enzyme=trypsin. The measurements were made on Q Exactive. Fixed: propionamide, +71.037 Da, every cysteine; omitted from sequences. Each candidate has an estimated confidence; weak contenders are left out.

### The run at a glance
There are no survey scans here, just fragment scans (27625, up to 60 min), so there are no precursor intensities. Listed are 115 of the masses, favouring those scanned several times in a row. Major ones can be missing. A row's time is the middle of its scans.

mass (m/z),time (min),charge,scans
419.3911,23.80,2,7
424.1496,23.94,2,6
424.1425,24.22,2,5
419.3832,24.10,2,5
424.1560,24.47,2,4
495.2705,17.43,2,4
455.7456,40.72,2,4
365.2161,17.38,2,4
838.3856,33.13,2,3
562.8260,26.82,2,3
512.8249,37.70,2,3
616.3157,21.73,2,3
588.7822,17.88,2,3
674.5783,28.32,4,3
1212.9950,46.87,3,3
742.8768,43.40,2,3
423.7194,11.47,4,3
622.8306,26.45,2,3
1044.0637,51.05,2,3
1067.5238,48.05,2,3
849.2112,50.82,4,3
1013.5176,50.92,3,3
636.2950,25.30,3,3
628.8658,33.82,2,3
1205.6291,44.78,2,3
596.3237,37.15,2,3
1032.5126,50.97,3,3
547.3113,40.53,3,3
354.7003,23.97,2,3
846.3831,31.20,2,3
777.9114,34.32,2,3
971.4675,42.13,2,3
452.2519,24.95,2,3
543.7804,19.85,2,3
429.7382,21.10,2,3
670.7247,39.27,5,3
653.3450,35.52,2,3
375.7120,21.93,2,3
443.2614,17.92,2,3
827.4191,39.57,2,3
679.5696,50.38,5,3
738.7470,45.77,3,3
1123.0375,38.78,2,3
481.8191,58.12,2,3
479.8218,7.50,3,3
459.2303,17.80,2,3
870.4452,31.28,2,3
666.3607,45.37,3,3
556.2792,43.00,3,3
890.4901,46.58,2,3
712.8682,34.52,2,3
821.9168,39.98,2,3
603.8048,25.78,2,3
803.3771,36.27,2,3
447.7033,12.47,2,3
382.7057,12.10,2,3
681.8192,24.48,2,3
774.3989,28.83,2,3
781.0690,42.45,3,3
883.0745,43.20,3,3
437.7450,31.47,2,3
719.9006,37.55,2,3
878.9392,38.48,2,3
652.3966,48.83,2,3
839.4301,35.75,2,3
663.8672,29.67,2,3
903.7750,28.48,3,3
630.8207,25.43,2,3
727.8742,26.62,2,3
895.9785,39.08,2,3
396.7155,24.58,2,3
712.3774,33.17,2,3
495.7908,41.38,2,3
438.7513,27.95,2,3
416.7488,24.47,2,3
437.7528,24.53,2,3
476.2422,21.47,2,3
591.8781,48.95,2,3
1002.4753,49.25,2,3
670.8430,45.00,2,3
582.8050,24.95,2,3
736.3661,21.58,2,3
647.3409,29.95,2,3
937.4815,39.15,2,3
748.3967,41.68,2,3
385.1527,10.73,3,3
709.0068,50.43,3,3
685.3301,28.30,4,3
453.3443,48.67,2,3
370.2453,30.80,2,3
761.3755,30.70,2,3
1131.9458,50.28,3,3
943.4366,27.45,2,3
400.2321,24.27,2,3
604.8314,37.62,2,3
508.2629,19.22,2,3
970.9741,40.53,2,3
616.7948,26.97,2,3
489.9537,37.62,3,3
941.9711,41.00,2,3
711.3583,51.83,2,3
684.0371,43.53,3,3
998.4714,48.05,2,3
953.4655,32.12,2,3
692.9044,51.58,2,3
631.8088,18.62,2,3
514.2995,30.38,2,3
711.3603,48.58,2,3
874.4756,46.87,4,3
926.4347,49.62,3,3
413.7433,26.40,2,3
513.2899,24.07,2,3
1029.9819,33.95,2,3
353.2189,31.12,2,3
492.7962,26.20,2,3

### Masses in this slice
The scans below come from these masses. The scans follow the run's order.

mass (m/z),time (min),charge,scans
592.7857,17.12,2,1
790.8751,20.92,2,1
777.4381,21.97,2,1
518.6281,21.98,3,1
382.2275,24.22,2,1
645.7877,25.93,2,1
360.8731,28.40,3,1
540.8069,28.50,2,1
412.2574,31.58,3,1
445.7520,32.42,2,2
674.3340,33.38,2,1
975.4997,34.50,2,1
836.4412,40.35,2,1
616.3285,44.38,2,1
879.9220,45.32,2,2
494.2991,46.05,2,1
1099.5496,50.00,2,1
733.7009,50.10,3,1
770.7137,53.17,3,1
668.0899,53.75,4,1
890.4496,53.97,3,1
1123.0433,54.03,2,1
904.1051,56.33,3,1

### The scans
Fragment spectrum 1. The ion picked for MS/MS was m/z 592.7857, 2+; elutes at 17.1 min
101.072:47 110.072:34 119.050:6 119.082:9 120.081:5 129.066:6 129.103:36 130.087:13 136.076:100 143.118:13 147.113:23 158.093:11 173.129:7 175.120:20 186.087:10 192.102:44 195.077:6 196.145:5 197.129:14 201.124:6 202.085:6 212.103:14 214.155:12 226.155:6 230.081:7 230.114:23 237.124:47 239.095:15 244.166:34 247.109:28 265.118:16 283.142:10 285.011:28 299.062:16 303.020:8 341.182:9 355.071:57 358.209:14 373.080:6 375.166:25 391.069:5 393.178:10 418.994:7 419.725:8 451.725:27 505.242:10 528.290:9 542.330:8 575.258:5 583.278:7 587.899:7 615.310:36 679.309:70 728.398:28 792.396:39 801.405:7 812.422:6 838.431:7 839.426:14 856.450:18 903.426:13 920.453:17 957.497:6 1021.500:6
Annotated peaks: 175.120 is y1 +R, 505.242 is y4 +SEN, 792.396 is y7 +SLS, 920.453 is y8 +Q, 1021.500 is y9 +T, 265.118 is b2 +YT, 393.178 is b3 +Q, 158.093 is y1-NH3, 575.258 is y5-NH3, 903.426 is y8-NH3, 451.725 is y8-H2O++, 247.109 is b2-H2O, 375.166 is b3-H2O, 237.124 is a2, 101.072 is immonium Q, 136.076 is immonium Y
Match: YTQSLSSENR (45%); or NAADGAAVHAMR at M+1 (15%)
Another sequence also explains some of the peaks.

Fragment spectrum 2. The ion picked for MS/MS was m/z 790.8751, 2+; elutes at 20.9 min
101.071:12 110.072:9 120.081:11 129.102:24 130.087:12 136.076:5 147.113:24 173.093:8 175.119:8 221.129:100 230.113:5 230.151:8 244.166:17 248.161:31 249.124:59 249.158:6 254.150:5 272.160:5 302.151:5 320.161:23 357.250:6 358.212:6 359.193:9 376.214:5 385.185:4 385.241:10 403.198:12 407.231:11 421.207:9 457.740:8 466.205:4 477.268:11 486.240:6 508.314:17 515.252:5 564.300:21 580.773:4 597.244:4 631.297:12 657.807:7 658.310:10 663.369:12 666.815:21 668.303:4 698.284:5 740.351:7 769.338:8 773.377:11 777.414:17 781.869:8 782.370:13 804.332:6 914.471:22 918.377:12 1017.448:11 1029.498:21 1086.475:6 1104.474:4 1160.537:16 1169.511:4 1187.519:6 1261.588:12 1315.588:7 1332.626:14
Annotated peaks: 147.113 is y1 +K, 248.161 is y2 +T, 477.268 is y4 +TQ, 564.300 is y5 +S, 663.369 is y6 +V, 777.414 is y7 +N, 914.471 is y8 +H, 457.740 is y8++, 1029.498 is y9 +D, 515.252 is y9++, 1160.537 is y10 +M, 580.773 is y10++, 1261.588 is y11 +T, 631.297 is y11++, 1332.626 is y12 +A, 666.815 is y12++, 740.351 is y13++ +F, 249.124 is b2 +TF, 320.161 is b3 +A, 421.207 is b4 +T, 804.332 is b7 +MDH, 918.377 is b8 +N, 1017.448 is b9 +V, 1104.474 is b10 +S, 129.102 is y1-H2O, 130.087 is y1-NH3, 230.151 is y2-H2O, 358.212 is y3-H2O, 359.193 is y3-NH3, 657.807 is y12-H2O++, 302.151 is b3-H2O, 403.198 is b4-H2O, 1086.475 is b10-H2O, 1187.519 is b11-H2O, 1315.588 is b12-H2O, 221.129 is a2, 781.869 is prec-H2O++, 173.093 is int. AT, 230.113 is int. TQ, 466.205 is int. DHNV, 101.071 is immonium Q, 110.072 is immonium H, 120.081 is immonium F, 658.310 is y12-H2O++ isotope, 782.370 is prec-H2O++ isotope
Match: TFATMDHNVSTQTK (99%)

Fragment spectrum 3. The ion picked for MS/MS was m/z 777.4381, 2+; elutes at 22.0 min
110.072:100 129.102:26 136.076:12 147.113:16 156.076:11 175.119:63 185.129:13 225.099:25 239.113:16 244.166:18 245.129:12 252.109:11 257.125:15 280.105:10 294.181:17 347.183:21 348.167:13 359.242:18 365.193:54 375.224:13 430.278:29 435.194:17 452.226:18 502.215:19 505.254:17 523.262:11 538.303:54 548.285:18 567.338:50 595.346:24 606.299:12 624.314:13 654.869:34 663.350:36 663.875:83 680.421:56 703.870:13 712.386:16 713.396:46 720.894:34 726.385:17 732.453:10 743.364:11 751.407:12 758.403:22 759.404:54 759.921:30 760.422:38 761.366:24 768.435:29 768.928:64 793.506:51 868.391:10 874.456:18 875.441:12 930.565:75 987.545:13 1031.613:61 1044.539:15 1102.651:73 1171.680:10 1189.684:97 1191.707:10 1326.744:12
Annotated peaks: 175.119 is y1 +R, 359.242 is y3 +AL, 430.278 is y4 +A, 567.338 is y5 +H, 680.421 is y6 +L, 793.506 is y7 +L, 930.565 is y8 +H, 1031.613 is y9 +T, 1102.651 is y10 +A, 1189.684 is y11 +S, 595.346 is y11++, 1326.744 is y12 +H, 663.875 is y12++, 720.894 is y13++ +N, 365.193 is b3 +LNH, 452.226 is b4 +S, 523.262 is b5 +A, 624.314 is b6 +T, 761.366 is b7 +H, 874.456 is b8 +L, 987.545 is b9 +L, 1171.680 is y11-H2O, 654.869 is y12-H2O++, 712.386 is y13-NH3++, 347.183 is b3-H2O, 348.167 is b3-NH3, 505.254 is b5-H2O, 606.299 is b6-H2O, 743.364 is b7-H2O, 768.435 is prec-H2O++, 768.928 is prec-NH3++, 185.129 is int. AL, 225.099 is int. HS, 239.113 is int. TH, 252.109 is int. NH, 110.072 is immonium H
Match: LNHSATHLLHAALR (99%)

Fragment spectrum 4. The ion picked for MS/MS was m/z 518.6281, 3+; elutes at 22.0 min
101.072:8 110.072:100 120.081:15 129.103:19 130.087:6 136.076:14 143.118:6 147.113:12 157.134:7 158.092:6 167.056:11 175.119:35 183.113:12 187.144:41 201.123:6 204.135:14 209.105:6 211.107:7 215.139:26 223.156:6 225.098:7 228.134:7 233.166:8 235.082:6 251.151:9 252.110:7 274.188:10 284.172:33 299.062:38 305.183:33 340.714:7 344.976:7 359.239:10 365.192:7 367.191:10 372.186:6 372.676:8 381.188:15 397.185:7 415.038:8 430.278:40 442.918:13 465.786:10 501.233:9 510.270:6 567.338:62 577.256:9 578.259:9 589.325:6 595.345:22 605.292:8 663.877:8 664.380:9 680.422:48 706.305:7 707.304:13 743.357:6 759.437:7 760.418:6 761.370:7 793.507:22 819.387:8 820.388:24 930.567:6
The same neutral mass as scan 3, at another charge and at about the same time. Recurring here: scan 3's y3, y4, y5, y6, y7, y8, y11++ and y12++.
Annotated peaks: 175.119 is y1 +R, 359.239 is y3 +AL, 430.278 is y4 +A, 567.338 is y5 +H, 284.172 is y5++, 680.422 is y6 +L, 340.714 is y6++, 793.507 is y7 +L, 930.567 is y8 +H, 465.786 is y8++, 595.345 is y11++ +SAT, 663.877 is y12++ +H, 442.918 is y12+++, 228.134 is b2 +LN, 365.192 is b3 +H, 761.370 is b7, 381.188 is b7++, 158.092 is y1-NH3, 211.107 is b2-NH3, 743.357 is b7-H2O, 372.186 is b7-H2O++, 372.676 is b7-NH3++, 209.105 is int. HA, 223.156 is int. HL-CO, 225.098 is int. HS, 251.151 is int. HL, 252.110 is int. NH, 397.185 is int. HSAT, 110.072 is immonium H, 664.380 is y12++ isotope
Match: LNHSATHLLHAALR (99%)

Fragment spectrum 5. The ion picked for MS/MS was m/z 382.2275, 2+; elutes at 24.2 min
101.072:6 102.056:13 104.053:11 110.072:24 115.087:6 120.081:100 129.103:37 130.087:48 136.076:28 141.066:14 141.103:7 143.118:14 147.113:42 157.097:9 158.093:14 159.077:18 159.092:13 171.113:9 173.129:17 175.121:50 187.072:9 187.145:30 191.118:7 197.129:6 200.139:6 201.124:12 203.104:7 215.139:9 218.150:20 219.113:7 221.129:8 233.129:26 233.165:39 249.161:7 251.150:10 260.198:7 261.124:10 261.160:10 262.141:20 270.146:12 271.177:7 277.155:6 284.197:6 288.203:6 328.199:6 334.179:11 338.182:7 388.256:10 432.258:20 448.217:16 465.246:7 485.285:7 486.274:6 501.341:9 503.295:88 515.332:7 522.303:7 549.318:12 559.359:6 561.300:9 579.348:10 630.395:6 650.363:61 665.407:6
Annotated peaks: 175.121 is y1 +R, 288.203 is y2 +L, 432.258 is y4 +SG, 503.295 is y5 +A, 650.363 is y6 +F, 261.160 is b2 +IF, 158.093 is y1-NH3, 271.177 is y2-NH3, 328.199 is y3-NH3, 485.285 is y5-H2O, 233.165 is a2, 120.081 is immonium F
Match: IFASGLR (95%)

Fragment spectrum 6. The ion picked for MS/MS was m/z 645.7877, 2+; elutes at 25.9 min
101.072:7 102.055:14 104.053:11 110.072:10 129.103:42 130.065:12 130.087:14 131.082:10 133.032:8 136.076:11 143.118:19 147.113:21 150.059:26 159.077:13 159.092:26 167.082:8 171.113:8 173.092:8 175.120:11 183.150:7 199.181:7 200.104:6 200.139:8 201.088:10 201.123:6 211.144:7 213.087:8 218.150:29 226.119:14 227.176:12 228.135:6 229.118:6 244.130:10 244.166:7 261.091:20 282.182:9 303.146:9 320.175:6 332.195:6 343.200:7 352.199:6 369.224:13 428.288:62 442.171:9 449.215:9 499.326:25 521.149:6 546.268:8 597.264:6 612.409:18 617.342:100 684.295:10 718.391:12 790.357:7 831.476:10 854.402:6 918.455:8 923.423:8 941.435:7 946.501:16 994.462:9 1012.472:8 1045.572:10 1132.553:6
Annotated peaks: 150.059 is y1 +M, 171.113 is b2 +GL, 597.264 is b6, 684.295 is b7 +S, 854.402 is b9 +LG, 941.435 is b10 +S, 1012.472 is b11 +A, 261.091 is y2-H2O, 923.423 is b10-H2O, 994.462 is b11-H2O, 143.118 is a2, 102.055 is immonium E, 104.053 is immonium M, 110.072 is immonium H
Match: GLSSDHSLGSAEM (99%)

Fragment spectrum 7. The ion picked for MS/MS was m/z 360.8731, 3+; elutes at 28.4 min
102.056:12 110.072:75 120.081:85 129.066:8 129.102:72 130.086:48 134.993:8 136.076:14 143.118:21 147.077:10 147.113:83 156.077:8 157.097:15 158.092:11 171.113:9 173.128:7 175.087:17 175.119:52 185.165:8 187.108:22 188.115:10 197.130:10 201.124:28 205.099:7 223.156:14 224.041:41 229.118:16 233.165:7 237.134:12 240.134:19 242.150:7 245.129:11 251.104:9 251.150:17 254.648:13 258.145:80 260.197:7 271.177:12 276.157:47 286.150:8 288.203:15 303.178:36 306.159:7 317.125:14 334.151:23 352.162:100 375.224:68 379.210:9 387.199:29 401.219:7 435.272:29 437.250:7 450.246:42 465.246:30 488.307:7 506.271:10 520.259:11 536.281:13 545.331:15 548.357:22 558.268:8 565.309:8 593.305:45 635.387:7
Annotated peaks: 147.113 is y1 +K, 276.157 is y2 +E, 375.224 is y3 +V, 188.115 is y3++, 488.307 is y4 +L, 545.331 is y5 +G, 352.162 is b3 +DVH, 465.246 is b4 +L, 536.281 is b5 +A, 593.305 is b6 +G, 129.102 is y1-H2O, 130.086 is y1-NH3, 258.145 is y2-H2O, 334.151 is b3-H2O, 187.108 is a2, 437.250 is a4, 565.309 is a6, 129.066 is int. AG, 143.118 is int. GL-CO, 171.113 is int. GL, 201.124 is int. VE-CO, 223.156 is int. HL-CO, 229.118 is int. VE, 237.134 is int. VH, 242.150 is int. LAG, 251.150 is int. HL, 379.210 is int. HLAG, 102.056 is immonium E, 110.072 is immonium H
Match: DVHLAGLVEK (99%)

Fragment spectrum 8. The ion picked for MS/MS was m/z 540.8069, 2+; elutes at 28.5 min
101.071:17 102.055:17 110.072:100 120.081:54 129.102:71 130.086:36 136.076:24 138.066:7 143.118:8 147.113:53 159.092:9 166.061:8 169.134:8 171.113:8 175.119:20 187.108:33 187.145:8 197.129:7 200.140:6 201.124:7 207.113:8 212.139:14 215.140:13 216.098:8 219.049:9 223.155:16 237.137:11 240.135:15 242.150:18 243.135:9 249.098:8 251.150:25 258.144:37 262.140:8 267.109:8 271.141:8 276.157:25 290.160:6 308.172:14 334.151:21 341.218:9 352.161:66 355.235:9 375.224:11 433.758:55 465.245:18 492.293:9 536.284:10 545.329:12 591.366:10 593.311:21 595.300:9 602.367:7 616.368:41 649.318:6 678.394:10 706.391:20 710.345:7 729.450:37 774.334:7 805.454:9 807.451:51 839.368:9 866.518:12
The same neutral mass as scan 7, in a different charge state and at about the same time. Shared peaks include scan 7's b3, b4, b5, y1, y2, y3 and y5.
Annotated peaks: 147.113 is y1 +K, 276.157 is y2 +E, 375.224 is y3 +V, 545.329 is y5 +GL, 616.368 is y6 +A, 729.450 is y7 +L, 866.518 is y8 +H, 433.758 is y8++, 352.161 is b3 +DVH, 465.245 is b4 +L, 536.284 is b5 +A, 706.391 is b7 +GL, 805.454 is b8 +V, 129.102 is y1-H2O, 130.086 is y1-NH3, 258.144 is y2-H2O, 334.151 is b3-H2O, 187.108 is a2, 678.394 is a7, 143.118 is int. GL-CO, 171.113 is int. GL, 223.155 is int. HL-CO, 237.137 is int. VH, 242.150 is int. LAG, 251.150 is int. HL, 341.218 is int. AGLV, 355.235 is int. LAGL, 102.055 is immonium E, 110.072 is immonium H
Match: DVHLAGLVEK (99%)

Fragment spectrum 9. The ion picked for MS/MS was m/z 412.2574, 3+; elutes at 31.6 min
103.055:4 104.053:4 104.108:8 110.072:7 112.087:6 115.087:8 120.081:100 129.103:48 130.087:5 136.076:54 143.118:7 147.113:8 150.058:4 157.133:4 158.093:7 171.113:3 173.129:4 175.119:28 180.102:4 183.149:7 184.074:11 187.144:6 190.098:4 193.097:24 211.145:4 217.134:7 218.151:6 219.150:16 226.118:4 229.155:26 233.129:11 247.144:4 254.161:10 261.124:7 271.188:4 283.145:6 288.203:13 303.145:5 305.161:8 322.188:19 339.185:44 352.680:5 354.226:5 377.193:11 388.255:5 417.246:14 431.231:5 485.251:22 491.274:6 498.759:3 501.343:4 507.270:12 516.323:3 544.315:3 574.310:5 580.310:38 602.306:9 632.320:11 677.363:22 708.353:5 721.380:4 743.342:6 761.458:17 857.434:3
Annotated peaks: 147.113 is y1 +K, 218.151 is y2 +A, 388.255 is y4 +GI, 501.343 is y5 +L, 761.458 is y7 +PY, 247.144 is b2 +VF, 129.103 is y1-H2O, 130.087 is y1-NH3, 219.150 is a2, 431.231 is int. PYLG, 544.315 is int. PYLGI, 120.081 is immonium F, 136.076 is immonium Y
Match: VFVKPYLGIAK (99%)
Likely co-fragmented peptide: GYRPQFYFR/3 at m/z 411.88, with 175.119 is y1, 322.188 is y2, 377.193 is b3, 485.251 is y3, 602.306 is b5, 632.320 is y4, 857.434 is y6

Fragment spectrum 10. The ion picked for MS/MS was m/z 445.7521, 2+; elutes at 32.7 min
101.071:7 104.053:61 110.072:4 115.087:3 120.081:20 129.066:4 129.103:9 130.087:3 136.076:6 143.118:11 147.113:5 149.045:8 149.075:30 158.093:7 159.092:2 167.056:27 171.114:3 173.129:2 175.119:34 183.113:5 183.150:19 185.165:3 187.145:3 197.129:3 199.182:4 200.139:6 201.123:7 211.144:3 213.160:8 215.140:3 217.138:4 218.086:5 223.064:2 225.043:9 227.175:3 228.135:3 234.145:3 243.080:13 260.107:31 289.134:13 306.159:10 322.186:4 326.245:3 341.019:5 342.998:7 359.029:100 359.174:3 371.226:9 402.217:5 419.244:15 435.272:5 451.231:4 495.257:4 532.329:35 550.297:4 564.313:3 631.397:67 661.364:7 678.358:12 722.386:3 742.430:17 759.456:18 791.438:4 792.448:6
Annotated peaks: 175.119 is y1 +R, 306.159 is y2 +M, 419.244 is y3 +I, 532.329 is y4 +L, 631.397 is y5 +V, 759.456 is y6 +Q, 260.107 is b2 +MQ, 359.174 is b3 +V, 158.093 is y1-NH3, 289.134 is y2-NH3, 402.217 is y3-NH3, 742.430 is y6-NH3, 243.080 is b2-NH3, 185.165 is int. VL-CO, 199.182 is int. LI-CO, 200.139 is int. QV-CO, 213.160 is int. VL, 227.175 is int. LI, 228.135 is int. QV, 326.245 is int. VLI, 101.071 is immonium Q, 104.053 is immonium M
Match: MQVLIMR (99%)

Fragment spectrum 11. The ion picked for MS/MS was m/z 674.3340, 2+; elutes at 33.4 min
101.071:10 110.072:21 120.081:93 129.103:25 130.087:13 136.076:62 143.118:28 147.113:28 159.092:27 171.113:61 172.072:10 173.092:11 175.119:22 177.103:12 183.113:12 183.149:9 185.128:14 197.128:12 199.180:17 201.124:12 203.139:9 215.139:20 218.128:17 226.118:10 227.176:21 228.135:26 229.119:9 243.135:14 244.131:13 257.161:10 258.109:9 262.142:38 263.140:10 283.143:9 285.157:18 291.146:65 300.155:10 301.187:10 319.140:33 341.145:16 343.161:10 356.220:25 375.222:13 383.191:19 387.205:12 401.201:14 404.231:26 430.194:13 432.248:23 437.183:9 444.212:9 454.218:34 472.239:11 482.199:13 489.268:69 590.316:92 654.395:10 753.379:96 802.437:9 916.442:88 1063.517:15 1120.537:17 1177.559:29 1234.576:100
Annotated peaks: 147.113 is y1 +K, 262.142 is y2 +D, 375.222 is y3 +I, 432.248 is y4 +G, 489.268 is y5 +G, 590.316 is y6 +T, 753.379 is y7 +Y, 916.442 is y8 +Y, 1063.517 is y9 +F, 1120.537 is y10 +G, 1177.559 is y11 +G, 1234.576 is y12 +G, 171.113 is b2 +IG, 228.135 is b3 +G, 285.157 is b4 +G, 129.103 is y1-H2O, 130.087 is y1-NH3, 244.131 is y2-H2O, 472.239 is y5-NH3, 143.118 is a2, 257.161 is a4, 172.072 is int. GGG, 201.124 is int. ID-CO, 229.119 is int. ID, 319.140 is int. GGGF, 343.161 is int. GGID, 120.081 is immonium F, 136.076 is immonium Y
Match: IGGGFYYTGGIDK (99%)

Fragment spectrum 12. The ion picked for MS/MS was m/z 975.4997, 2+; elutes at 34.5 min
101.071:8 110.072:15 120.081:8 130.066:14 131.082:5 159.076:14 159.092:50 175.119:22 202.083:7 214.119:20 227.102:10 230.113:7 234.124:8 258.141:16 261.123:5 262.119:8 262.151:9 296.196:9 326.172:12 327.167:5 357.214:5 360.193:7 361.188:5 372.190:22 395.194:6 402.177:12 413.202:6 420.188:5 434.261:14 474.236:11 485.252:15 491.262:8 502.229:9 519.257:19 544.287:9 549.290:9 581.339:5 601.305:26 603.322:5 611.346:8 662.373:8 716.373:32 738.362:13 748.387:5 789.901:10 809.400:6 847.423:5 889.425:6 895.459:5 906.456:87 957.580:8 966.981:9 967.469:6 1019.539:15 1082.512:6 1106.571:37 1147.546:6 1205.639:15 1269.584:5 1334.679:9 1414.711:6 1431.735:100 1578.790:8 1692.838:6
Annotated peaks: 175.119 is y1 +R, 262.151 is y2 +S, 544.287 is y5 +PNA, 601.305 is y6 +G, 738.362 is y7 +H, 809.400 is y8 +A, 906.456 is y9 +P, 1019.539 is y10 +L, 1106.571 is y11 +S, 1205.639 is y12 +V, 603.322 is y12++, 1334.679 is y13 +E, 1431.735 is y14 +P, 716.373 is y14++, 1578.790 is y15 +F, 789.901 is y15++, 1692.838 is y16 +N, 159.076 is b2 +SA, 258.141 is b3 +V, 372.190 is b4 +N, 519.257 is b5 +F, 889.425 is y9-NH3, 1414.711 is y14-NH3, 502.229 is b5-NH3, 131.082 is a2, 491.262 is a5, 966.981 is prec-NH3++, 214.119 is int. VN, 227.102 is int. PE, 234.124 is int. NF-CO, 262.119 is int. NF, 326.172 is int. PEV, 361.188 is int. VNF, 413.202 is int. PEVS, 110.072 is immonium H, 120.081 is immonium F
Match: SAVNFPEVSLPAHGPNASR (99%)

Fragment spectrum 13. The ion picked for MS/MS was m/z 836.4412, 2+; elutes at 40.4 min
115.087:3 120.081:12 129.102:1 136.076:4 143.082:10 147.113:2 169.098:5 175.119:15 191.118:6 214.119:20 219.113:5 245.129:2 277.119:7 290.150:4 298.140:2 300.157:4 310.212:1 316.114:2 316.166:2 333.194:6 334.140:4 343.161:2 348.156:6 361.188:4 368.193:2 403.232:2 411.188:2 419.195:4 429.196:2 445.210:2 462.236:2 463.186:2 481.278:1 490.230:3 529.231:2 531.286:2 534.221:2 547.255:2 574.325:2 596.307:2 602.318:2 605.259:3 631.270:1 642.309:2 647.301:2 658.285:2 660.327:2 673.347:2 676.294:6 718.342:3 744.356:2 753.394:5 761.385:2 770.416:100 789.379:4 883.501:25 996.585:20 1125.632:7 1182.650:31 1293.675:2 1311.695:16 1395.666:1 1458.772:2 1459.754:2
Annotated peaks: 175.119 is y1 +R, 290.150 is y2 +D, 403.232 is y3 +I, 531.286 is y4 +Q, 770.416 is y7 +PAA, 883.501 is y8 +I, 996.585 is y9 +L, 1125.632 is y10 +E, 1182.650 is y11 +G, 1311.695 is y12 +E, 1458.772 is y13 +F, 143.082 is b2 +AA, 214.119 is b3 +A, 361.188 is b4 +F, 490.230 is b5 +E, 547.255 is b6 +G, 676.294 is b7 +E, 789.379 is b8 +L, 753.394 is y7-NH3, 1293.675 is y12-H2O, 658.285 is b7-H2O, 115.087 is a2, 333.194 is a4, 462.236 is a5, 761.385 is a8, 169.098 is int. PA, 191.118 is int. AF-CO, 219.113 is int. AF, 277.119 is int. FE, 300.157 is int. GEL, 316.114 is int. EGE, 334.140 is int. FEG, 348.156 is int. AFE, 368.193 is int. PAAQ, 419.195 is int. AAFE, 429.196 is int. EGEL, 463.186 is int. FEGE, 481.278 is int. PAAQI, 596.307 is int. PAAQID, 120.081 is immonium F
Match: AAAFEGELIPAAQIDR (99%)

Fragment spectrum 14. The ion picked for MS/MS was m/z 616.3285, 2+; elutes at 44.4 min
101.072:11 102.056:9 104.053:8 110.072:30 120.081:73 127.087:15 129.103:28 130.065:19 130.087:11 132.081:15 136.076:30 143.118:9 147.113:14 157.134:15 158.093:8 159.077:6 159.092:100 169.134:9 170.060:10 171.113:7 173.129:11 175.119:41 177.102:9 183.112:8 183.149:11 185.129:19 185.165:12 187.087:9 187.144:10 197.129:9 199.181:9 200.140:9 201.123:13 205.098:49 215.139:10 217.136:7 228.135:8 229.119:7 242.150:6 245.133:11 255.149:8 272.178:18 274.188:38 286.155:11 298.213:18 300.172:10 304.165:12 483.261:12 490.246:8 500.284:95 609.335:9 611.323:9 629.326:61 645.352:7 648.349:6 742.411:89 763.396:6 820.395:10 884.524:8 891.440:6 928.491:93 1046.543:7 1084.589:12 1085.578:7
Annotated peaks: 175.119 is y1 +R, 274.188 is y2 +V, 500.284 is y4 +PE, 629.326 is y5 +E, 742.411 is y6 +L, 928.491 is y7 +W, 1084.589 is y9 +GV, 205.098 is b2 +FG, 304.165 is b3 +V, 490.246 is b4 +W, 158.093 is y1-NH3, 483.261 is y4-NH3, 187.087 is b2-H2O, 286.155 is b3-H2O, 177.102 is a2, 201.123 is int. EV-CO, 229.119 is int. EV, 272.178 is int. WL-CO, 300.172 is int. WL, 102.056 is immonium E, 120.081 is immonium F, 159.092 is immonium W
Match: FGVWLEPEVR (99%)

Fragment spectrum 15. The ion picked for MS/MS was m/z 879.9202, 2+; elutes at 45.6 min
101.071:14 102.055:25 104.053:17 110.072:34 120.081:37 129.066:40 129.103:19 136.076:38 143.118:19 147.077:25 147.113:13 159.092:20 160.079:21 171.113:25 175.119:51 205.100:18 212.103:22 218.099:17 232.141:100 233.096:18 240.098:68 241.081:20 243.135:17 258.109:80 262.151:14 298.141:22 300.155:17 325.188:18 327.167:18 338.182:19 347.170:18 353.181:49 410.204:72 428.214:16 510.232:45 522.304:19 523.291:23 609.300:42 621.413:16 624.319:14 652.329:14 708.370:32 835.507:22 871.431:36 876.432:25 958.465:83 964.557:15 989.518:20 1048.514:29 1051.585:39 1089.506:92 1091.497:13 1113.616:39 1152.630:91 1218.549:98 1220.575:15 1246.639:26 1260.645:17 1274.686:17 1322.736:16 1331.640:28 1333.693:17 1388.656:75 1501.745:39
Annotated peaks: 175.119 is y1 +R, 232.141 is y2 +G, 347.170 is y3 +D, 510.232 is y4 +Y, 609.300 is y5 +V, 708.370 is y6 +V, 871.431 is y7 +Y, 958.465 is y8 +S, 1089.506 is y9 +M, 1218.549 is y10 +E, 1331.640 is y11 +L, 1388.656 is y12 +G, 1501.745 is y13 +L, 258.109 is b2 +EQ, 428.214 is b4 +LG, 240.098 is b2-H2O, 241.081 is b2-NH3, 353.181 is b3-H2O, 410.204 is b4-H2O, 523.291 is b5-H2O, 652.329 is b6-H2O, 102.055 is a1, 143.118 is int. LG-CO, 171.113 is int. LG, 243.135 is int. LE, 300.155 is int. GLE, 101.071 is immonium Q, 104.053 is immonium M, 136.076 is immonium Y
Match: EQLGLEMSYVVYDGR (99%)

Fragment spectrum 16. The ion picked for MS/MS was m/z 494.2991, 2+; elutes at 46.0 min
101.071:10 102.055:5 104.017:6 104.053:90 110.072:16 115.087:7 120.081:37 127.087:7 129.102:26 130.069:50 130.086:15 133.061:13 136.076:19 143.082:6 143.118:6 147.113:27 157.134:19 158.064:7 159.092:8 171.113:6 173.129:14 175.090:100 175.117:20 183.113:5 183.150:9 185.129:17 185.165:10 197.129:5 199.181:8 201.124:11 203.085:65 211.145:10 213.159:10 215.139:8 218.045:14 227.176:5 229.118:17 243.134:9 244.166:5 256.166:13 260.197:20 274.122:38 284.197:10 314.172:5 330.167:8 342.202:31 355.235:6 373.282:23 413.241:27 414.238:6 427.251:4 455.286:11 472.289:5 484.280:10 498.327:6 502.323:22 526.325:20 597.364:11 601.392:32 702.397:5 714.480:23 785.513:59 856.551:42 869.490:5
Annotated peaks: 147.113 is y1 +K, 260.197 is y2 +L, 373.282 is y3 +L, 502.323 is y4 +E, 601.392 is y5 +V, 714.480 is y6 +L, 785.513 is y7 +A, 856.551 is y8 +A, 203.085 is b2 +MA, 274.122 is b3 +A, 129.102 is y1-H2O, 130.086 is y1-NH3, 175.090 is a2, 115.087 is int. AA-CO, 143.082 is int. AA, 157.134 is int. AL-CO, 185.129 is int. AL, 185.165 is int. LV-CO, 199.181 is int. LL-CO, 201.124 is int. VE-CO, 213.159 is int. LV, 215.139 is int. EL-CO, 227.176 is int. LL, 229.118 is int. VE, 243.134 is int. EL, 256.166 is int. AAL, 284.197 is int. ALV, 342.202 is int. LVE, 355.235 is int. AALV, 413.241 is int. ALVE, 455.286 is int. LVEL, 102.055 is immonium E, 104.053 is immonium M
Match: MAALVELLK (99%)

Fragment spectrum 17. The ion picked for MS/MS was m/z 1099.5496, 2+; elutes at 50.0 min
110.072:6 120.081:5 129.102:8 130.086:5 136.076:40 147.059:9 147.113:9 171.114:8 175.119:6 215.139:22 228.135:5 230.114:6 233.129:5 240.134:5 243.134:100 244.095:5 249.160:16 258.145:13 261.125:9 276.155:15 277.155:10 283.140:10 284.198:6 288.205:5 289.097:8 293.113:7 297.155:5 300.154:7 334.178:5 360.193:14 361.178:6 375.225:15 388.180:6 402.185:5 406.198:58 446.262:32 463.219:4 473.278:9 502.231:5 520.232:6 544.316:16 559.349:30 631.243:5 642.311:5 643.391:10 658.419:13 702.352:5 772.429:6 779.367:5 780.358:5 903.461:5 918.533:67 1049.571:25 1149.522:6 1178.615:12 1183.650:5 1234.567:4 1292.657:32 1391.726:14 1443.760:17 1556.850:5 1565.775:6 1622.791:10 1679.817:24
Annotated peaks: 147.113 is y1 +K, 276.155 is y2 +E, 375.225 is y3 +V, 446.262 is y4 +A, 559.349 is y5 +L, 658.419 is y6 +V, 918.533 is y8 +PY, 1049.571 is y9 +M, 1178.615 is y10 +E, 1292.657 is y11 +N, 1391.726 is y12 +V, 1565.775 is y13 +C, 1622.791 is y14 +G, 1679.817 is y15 +G, 243.134 is b2 +IE, 406.198 is b3 +Y, 1149.522 is b10, 129.102 is y1-H2O, 130.086 is y1-NH3, 258.145 is y2-H2O, 215.139 is a2, 171.114 is int. LG, 228.135 is int. LGG, 233.129 is int. PY-CO, 244.095 is int. NE, 249.160 is int. YL-CO, 261.125 is int. PY, 277.155 is int. YL, 284.198 is int. VLA, 289.097 is int. GGC, 293.113 is int. EY, 300.154 is int. AVE, 334.178 is int. YLG, 360.193 is int. PYV, 402.185 is int. LGGC, 463.219 is int. EYLG, 473.278 is int. PYVL, 544.316 is int. PYVLA, 136.076 is immonium Y
Match: IEYLGGCVNEMPYVLAVEK (99%)

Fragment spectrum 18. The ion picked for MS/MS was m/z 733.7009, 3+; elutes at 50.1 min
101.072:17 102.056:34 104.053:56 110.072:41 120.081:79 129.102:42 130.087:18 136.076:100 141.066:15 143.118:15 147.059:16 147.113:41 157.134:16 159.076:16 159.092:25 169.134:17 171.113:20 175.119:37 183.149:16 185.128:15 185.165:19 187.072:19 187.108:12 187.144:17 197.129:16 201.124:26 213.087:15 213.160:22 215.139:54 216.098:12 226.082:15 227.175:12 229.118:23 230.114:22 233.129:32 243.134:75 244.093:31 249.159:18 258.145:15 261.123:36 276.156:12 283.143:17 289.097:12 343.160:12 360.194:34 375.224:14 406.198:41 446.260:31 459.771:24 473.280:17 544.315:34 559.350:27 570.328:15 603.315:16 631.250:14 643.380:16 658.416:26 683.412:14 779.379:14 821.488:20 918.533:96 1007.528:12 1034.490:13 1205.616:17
Annotated peaks: 147.113 is y1 +K, 276.156 is y2 +E, 375.224 is y3 +V, 446.260 is y4 +A, 559.350 is y5 +L, 658.416 is y6 +V, 821.488 is y7 +Y, 918.533 is y8 +P, 459.771 is y8++, 243.134 is b2 +IE, 406.198 is b3 +Y, 129.102 is y1-H2O, 130.087 is y1-NH3, 258.145 is y2-H2O, 1034.490 is y18-NH3++, 215.139 is a2, 289.097 is int. GGC, 343.160 is int. VNE, 360.194 is int. PYV, 473.280 is int. PYVL, 544.315 is int. PYVLA, 643.380 is int. PYVLAV, 102.056 is immonium E, 104.053 is immonium M, 136.076 is immonium Y
Match: IEYLGGCVNEMPYVLAVEK at M+1 (80%); or IEYLGGCVN[Deamidated]EMPYVLAVEK (15%)
The 1 Da shift has two readings: isotope or deamidation.

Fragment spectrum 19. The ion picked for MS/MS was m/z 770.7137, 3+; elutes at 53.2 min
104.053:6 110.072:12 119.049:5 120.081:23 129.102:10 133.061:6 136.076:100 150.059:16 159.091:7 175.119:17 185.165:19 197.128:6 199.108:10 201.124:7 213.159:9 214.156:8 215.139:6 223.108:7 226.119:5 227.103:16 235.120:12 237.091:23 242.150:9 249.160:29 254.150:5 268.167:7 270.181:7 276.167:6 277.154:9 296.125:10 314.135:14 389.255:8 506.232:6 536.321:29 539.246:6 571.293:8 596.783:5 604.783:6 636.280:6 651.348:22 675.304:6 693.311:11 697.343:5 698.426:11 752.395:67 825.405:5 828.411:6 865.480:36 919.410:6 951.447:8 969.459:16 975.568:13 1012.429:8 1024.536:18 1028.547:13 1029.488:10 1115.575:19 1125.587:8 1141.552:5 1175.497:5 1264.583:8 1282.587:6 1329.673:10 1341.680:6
Annotated peaks: 175.119 is y1 +R, 276.167 is y2 +T, 389.255 is y3 +I, 536.321 is y4 +F, 651.348 is y5 +D, 752.395 is y6 +T, 865.480 is y7 +L, 1028.547 is y8 +Y, 1115.575 is y9 +S, 1341.680 is y11 +PE, 277.154 is b2 +LY, 697.343 is b5 +PHW, 825.405 is b6 +Q, 969.459 is b8 +GS, 1282.587 is b11 +PES, 951.447 is b8-H2O, 1264.583 is b11-H2O, 249.160 is a2, 197.128 is int. LT-H2O, 199.108 is int. PE-CO, 215.139 is int. LT, 227.103 is int. PE, 235.120 is int. PH, 296.125 is int. SPE-H2O, 314.135 is int. SPE, 693.311 is int. PHWQGS, 110.072 is immonium H, 120.081 is immonium F, 136.076 is immonium Y, 159.091 is immonium W
Match: LYPHWQGSPESYLTDFITR (99%)

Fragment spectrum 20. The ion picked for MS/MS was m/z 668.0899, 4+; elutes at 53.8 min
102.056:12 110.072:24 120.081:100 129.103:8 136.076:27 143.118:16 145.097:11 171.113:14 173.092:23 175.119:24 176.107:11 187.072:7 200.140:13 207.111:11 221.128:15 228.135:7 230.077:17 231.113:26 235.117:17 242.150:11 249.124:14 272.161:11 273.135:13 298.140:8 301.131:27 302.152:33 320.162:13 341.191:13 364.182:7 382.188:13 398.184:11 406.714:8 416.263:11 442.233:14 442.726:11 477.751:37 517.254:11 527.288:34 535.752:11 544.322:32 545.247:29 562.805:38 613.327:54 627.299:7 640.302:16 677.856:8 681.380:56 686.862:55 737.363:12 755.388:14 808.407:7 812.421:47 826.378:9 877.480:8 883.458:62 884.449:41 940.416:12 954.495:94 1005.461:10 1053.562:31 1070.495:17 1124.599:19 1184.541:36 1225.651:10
Annotated peaks: 175.119 is y1 +R, 416.263 is y3 +QL, 544.322 is y4 +Q, 681.380 is y5 +H, 341.191 is y5++, 812.421 is y6 +M, 406.714 is y6++, 883.458 is y7 +A, 442.233 is y7++, 954.495 is y8 +A, 477.751 is y8++, 1053.562 is y9 +V, 527.288 is y9++, 1124.599 is y10 +A, 562.805 is y10++, 1225.651 is y11 +T, 613.327 is y11++, 686.862 is y12++ +F, 382.188 is b3 +FPH, 545.247 is b4 +Y, 755.388 is b6 +PL, 1070.495 is b9 +EAD, 535.752 is b9++, 1184.541 is b10 +N, 677.856 is y12-H2O++, 884.449 is y16-H2O++, 364.182 is b3-H2O, 517.254 is a4, 143.118 is int. AV-CO, 145.097 is int. TA-CO, 171.113 is int. AV, 173.092 is int. TA, 187.072 is int. AD, 200.140 is int. NI-CO, 221.128 is int. FT-CO, 228.135 is int. NI, 230.077 is int. DN, 231.113 is int. FT-H2O, 235.117 is int. PH, 242.150 is int. QL, 249.124 is int. FT, 272.161 is int. TAV, 273.135 is int. HY-CO, 301.131 is int. HY, 302.152 is int. FTA-H2O, 320.162 is int. FTA, 398.184 is int. PHY, 737.363 is int. PHYPLE, 102.056 is immonium E, 110.072 is immonium H, 120.081 is immonium F, 136.076 is immonium Y
Match: FPHYPLEADNIFTAVAAMHQQLR (99%)

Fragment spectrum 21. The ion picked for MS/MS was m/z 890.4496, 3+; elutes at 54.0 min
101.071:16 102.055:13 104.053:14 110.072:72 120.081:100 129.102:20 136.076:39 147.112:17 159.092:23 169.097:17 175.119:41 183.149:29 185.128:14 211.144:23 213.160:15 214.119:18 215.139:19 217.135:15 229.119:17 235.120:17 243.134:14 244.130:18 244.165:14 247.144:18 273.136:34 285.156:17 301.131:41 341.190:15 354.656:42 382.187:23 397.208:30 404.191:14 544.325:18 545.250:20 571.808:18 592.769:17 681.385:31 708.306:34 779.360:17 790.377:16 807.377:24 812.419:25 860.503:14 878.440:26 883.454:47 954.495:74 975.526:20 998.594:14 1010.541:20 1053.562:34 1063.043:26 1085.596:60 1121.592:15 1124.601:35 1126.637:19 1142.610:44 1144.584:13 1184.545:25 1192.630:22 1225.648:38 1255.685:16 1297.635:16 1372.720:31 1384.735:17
Same neutral mass as scan 20, in a different charge state and at about the same time. Recurring here: scan 20's y5, y5++, y6, y7, y8, y9, y10 and y11.
Annotated peaks: 175.119 is y1 +R, 544.325 is y4 +QQL, 681.385 is y5 +H, 341.190 is y5++, 812.419 is y6 +M, 883.454 is y7 +A, 954.495 is y8 +A, 1053.562 is y9 +V, 1124.601 is y10 +A, 1225.648 is y11 +T, 1372.720 is y12 +F, 1063.043 is y19++, 1144.584 is y20++ +Y, 382.187 is b3 +FPH, 545.250 is b4 +Y, 1184.545 is b10, 592.769 is b10++, 1297.635 is b11 +I, 217.135 is a2, 183.149 is int. PL-CO, 211.144 is int. PL, 215.139 is int. LE-CO, 235.120 is int. PH, 243.134 is int. LE, 273.136 is int. HY-CO, 301.131 is int. HY, 101.071 is immonium Q, 102.055 is immonium E, 104.053 is immonium M, 110.072 is immonium H, 120.081 is immonium F, 136.076 is immonium Y
Match: FPHYPLEADNIFTAVAAMHQQLR (99%)

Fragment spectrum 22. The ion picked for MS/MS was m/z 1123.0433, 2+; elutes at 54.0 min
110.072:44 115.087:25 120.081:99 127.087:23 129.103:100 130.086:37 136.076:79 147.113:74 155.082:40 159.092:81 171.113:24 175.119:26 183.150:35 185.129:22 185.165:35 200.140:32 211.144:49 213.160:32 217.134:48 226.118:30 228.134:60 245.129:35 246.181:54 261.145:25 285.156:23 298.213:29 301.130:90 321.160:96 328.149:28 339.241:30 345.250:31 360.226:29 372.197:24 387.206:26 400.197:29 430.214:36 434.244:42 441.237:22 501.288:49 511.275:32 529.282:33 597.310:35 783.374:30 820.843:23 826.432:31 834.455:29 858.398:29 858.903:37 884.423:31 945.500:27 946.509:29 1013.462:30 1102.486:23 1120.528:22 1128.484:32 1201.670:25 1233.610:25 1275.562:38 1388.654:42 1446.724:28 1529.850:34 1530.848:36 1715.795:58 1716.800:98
Annotated peaks: 147.113 is y1 +K, 321.160 is y2 +C, 434.244 is y3 +L, 597.310 is y4 +Y, 783.374 is y6 +GE, 884.423 is y7 +T, 1013.462 is y8 +E, 1128.484 is y9 +D, 1275.562 is y10 +F, 1388.654 is y11 +L, 1715.795 is y14 +PTE, 858.398 is y14++, 228.134 is b3 +VGA, 285.156 is b4 +G, 529.282 is b6 +PF, 130.086 is y1-NH3, 511.275 is b6-H2O, 129.103 is a2, 200.140 is a3, 127.087 is int. GP-CO, 155.082 is int. GP, 217.134 is int. PF-CO, 226.118 is int. AGP, 245.129 is int. PF, 328.149 is int. PTE, 441.237 is int. PTEL, 120.081 is immonium F, 136.076 is immonium Y, 858.903 is y14++ isotope, 1716.800 is y14 isotope
Match: VGAGPFPTELFDETGEYLCK at M+1 (90%)

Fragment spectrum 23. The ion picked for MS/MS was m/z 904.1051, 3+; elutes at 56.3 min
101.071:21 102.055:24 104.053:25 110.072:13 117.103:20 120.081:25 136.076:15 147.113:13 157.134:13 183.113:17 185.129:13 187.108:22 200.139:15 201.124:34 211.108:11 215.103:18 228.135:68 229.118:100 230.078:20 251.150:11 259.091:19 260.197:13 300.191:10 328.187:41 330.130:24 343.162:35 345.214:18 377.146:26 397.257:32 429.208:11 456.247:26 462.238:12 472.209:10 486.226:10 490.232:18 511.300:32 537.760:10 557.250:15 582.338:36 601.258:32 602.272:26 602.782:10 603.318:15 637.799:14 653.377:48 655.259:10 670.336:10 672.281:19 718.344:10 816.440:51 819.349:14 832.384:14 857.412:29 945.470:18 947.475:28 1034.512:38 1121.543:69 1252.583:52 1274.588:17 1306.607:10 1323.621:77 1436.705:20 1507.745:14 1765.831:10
Annotated peaks: 147.113 is y1 +K, 260.197 is y2 +L, 397.257 is y3 +H, 511.300 is y4 +N, 582.338 is y5 +A, 653.377 is y6 +A, 816.440 is y7 +Y, 947.475 is y8 +M, 1034.512 is y9 +S, 1121.543 is y10 +S, 1252.583 is y11 +M, 1323.621 is y12 +A, 1436.705 is y13 +I, 1507.745 is y14 +A, 1765.831 is y16 +EE, 229.118 is b2 +LD, 328.187 is b3 +V, 456.247 is b4 +Q, 603.318 is b5 +F, 718.344 is b6 +D, 832.384 is b7 +N, 945.470 is b8 +I, 1274.588 is b11 +EEA, 1306.607 is y12-NH3, 211.108 is b2-H2O, 201.124 is a2, 300.191 is a3, 157.134 is int. AI-CO, 185.129 is int. AI, 187.108 is int. DV-CO, 200.139 is int. VQ-CO, 215.103 is int. DV, 228.135 is int. VQ, 230.078 is int. DN, 251.150 is int. HL, 259.091 is int. EE, 330.130 is int. EEA, 343.162 is int. DVQ, 377.146 is int. FDN, 472.209 is int. DNIE, 490.232 is int. DVQF, 101.071 is immonium Q, 102.055 is immonium E, 104.053 is immonium M, 110.072 is immonium H, 120.081 is immonium F, 136.076 is immonium Y
Match: LDVQFDNIEEAIAMSSMYAANHLK (99%)

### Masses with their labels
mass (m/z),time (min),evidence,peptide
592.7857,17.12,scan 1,YTQSLSSENR (only a guess)
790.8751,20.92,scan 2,TFATMDHNVSTQTK
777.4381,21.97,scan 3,LNHSATHLLHAALR
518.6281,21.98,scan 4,LNHSATHLLHAALR
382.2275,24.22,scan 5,IFASGLR
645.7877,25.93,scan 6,GLSSDHSLGSAEM
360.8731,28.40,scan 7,DVHLAGLVEK
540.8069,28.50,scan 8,DVHLAGLVEK
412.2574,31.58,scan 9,VFVKPYLGIAK
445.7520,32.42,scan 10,MQVLIMR
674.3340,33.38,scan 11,IGGGFYYTGGIDK
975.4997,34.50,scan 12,SAVNFPEVSLPAHGPNASR
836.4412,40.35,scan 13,AAAFEGELIPAAQIDR
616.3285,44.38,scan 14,FGVWLEPEVR
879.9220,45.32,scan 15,EQLGLEMSYVVYDGR
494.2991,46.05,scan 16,MAALVELLK
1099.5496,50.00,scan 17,IEYLGGCVNEMPYVLAVEK
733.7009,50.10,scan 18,IEYLGGCVNEMPYVLAVEK at M+1 (uncertain)
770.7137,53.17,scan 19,LYPHWQGSPESYLTDFITR
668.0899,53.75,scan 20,FPHYPLEADNIFTAVAAMHQQLR
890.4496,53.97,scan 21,FPHYPLEADNIFTAVAAMHQQLR
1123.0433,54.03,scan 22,VGAGPFPTELFDETGEYLCK at M+1
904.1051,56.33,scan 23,LDVQFDNIEEAIAMSSMYAANHLK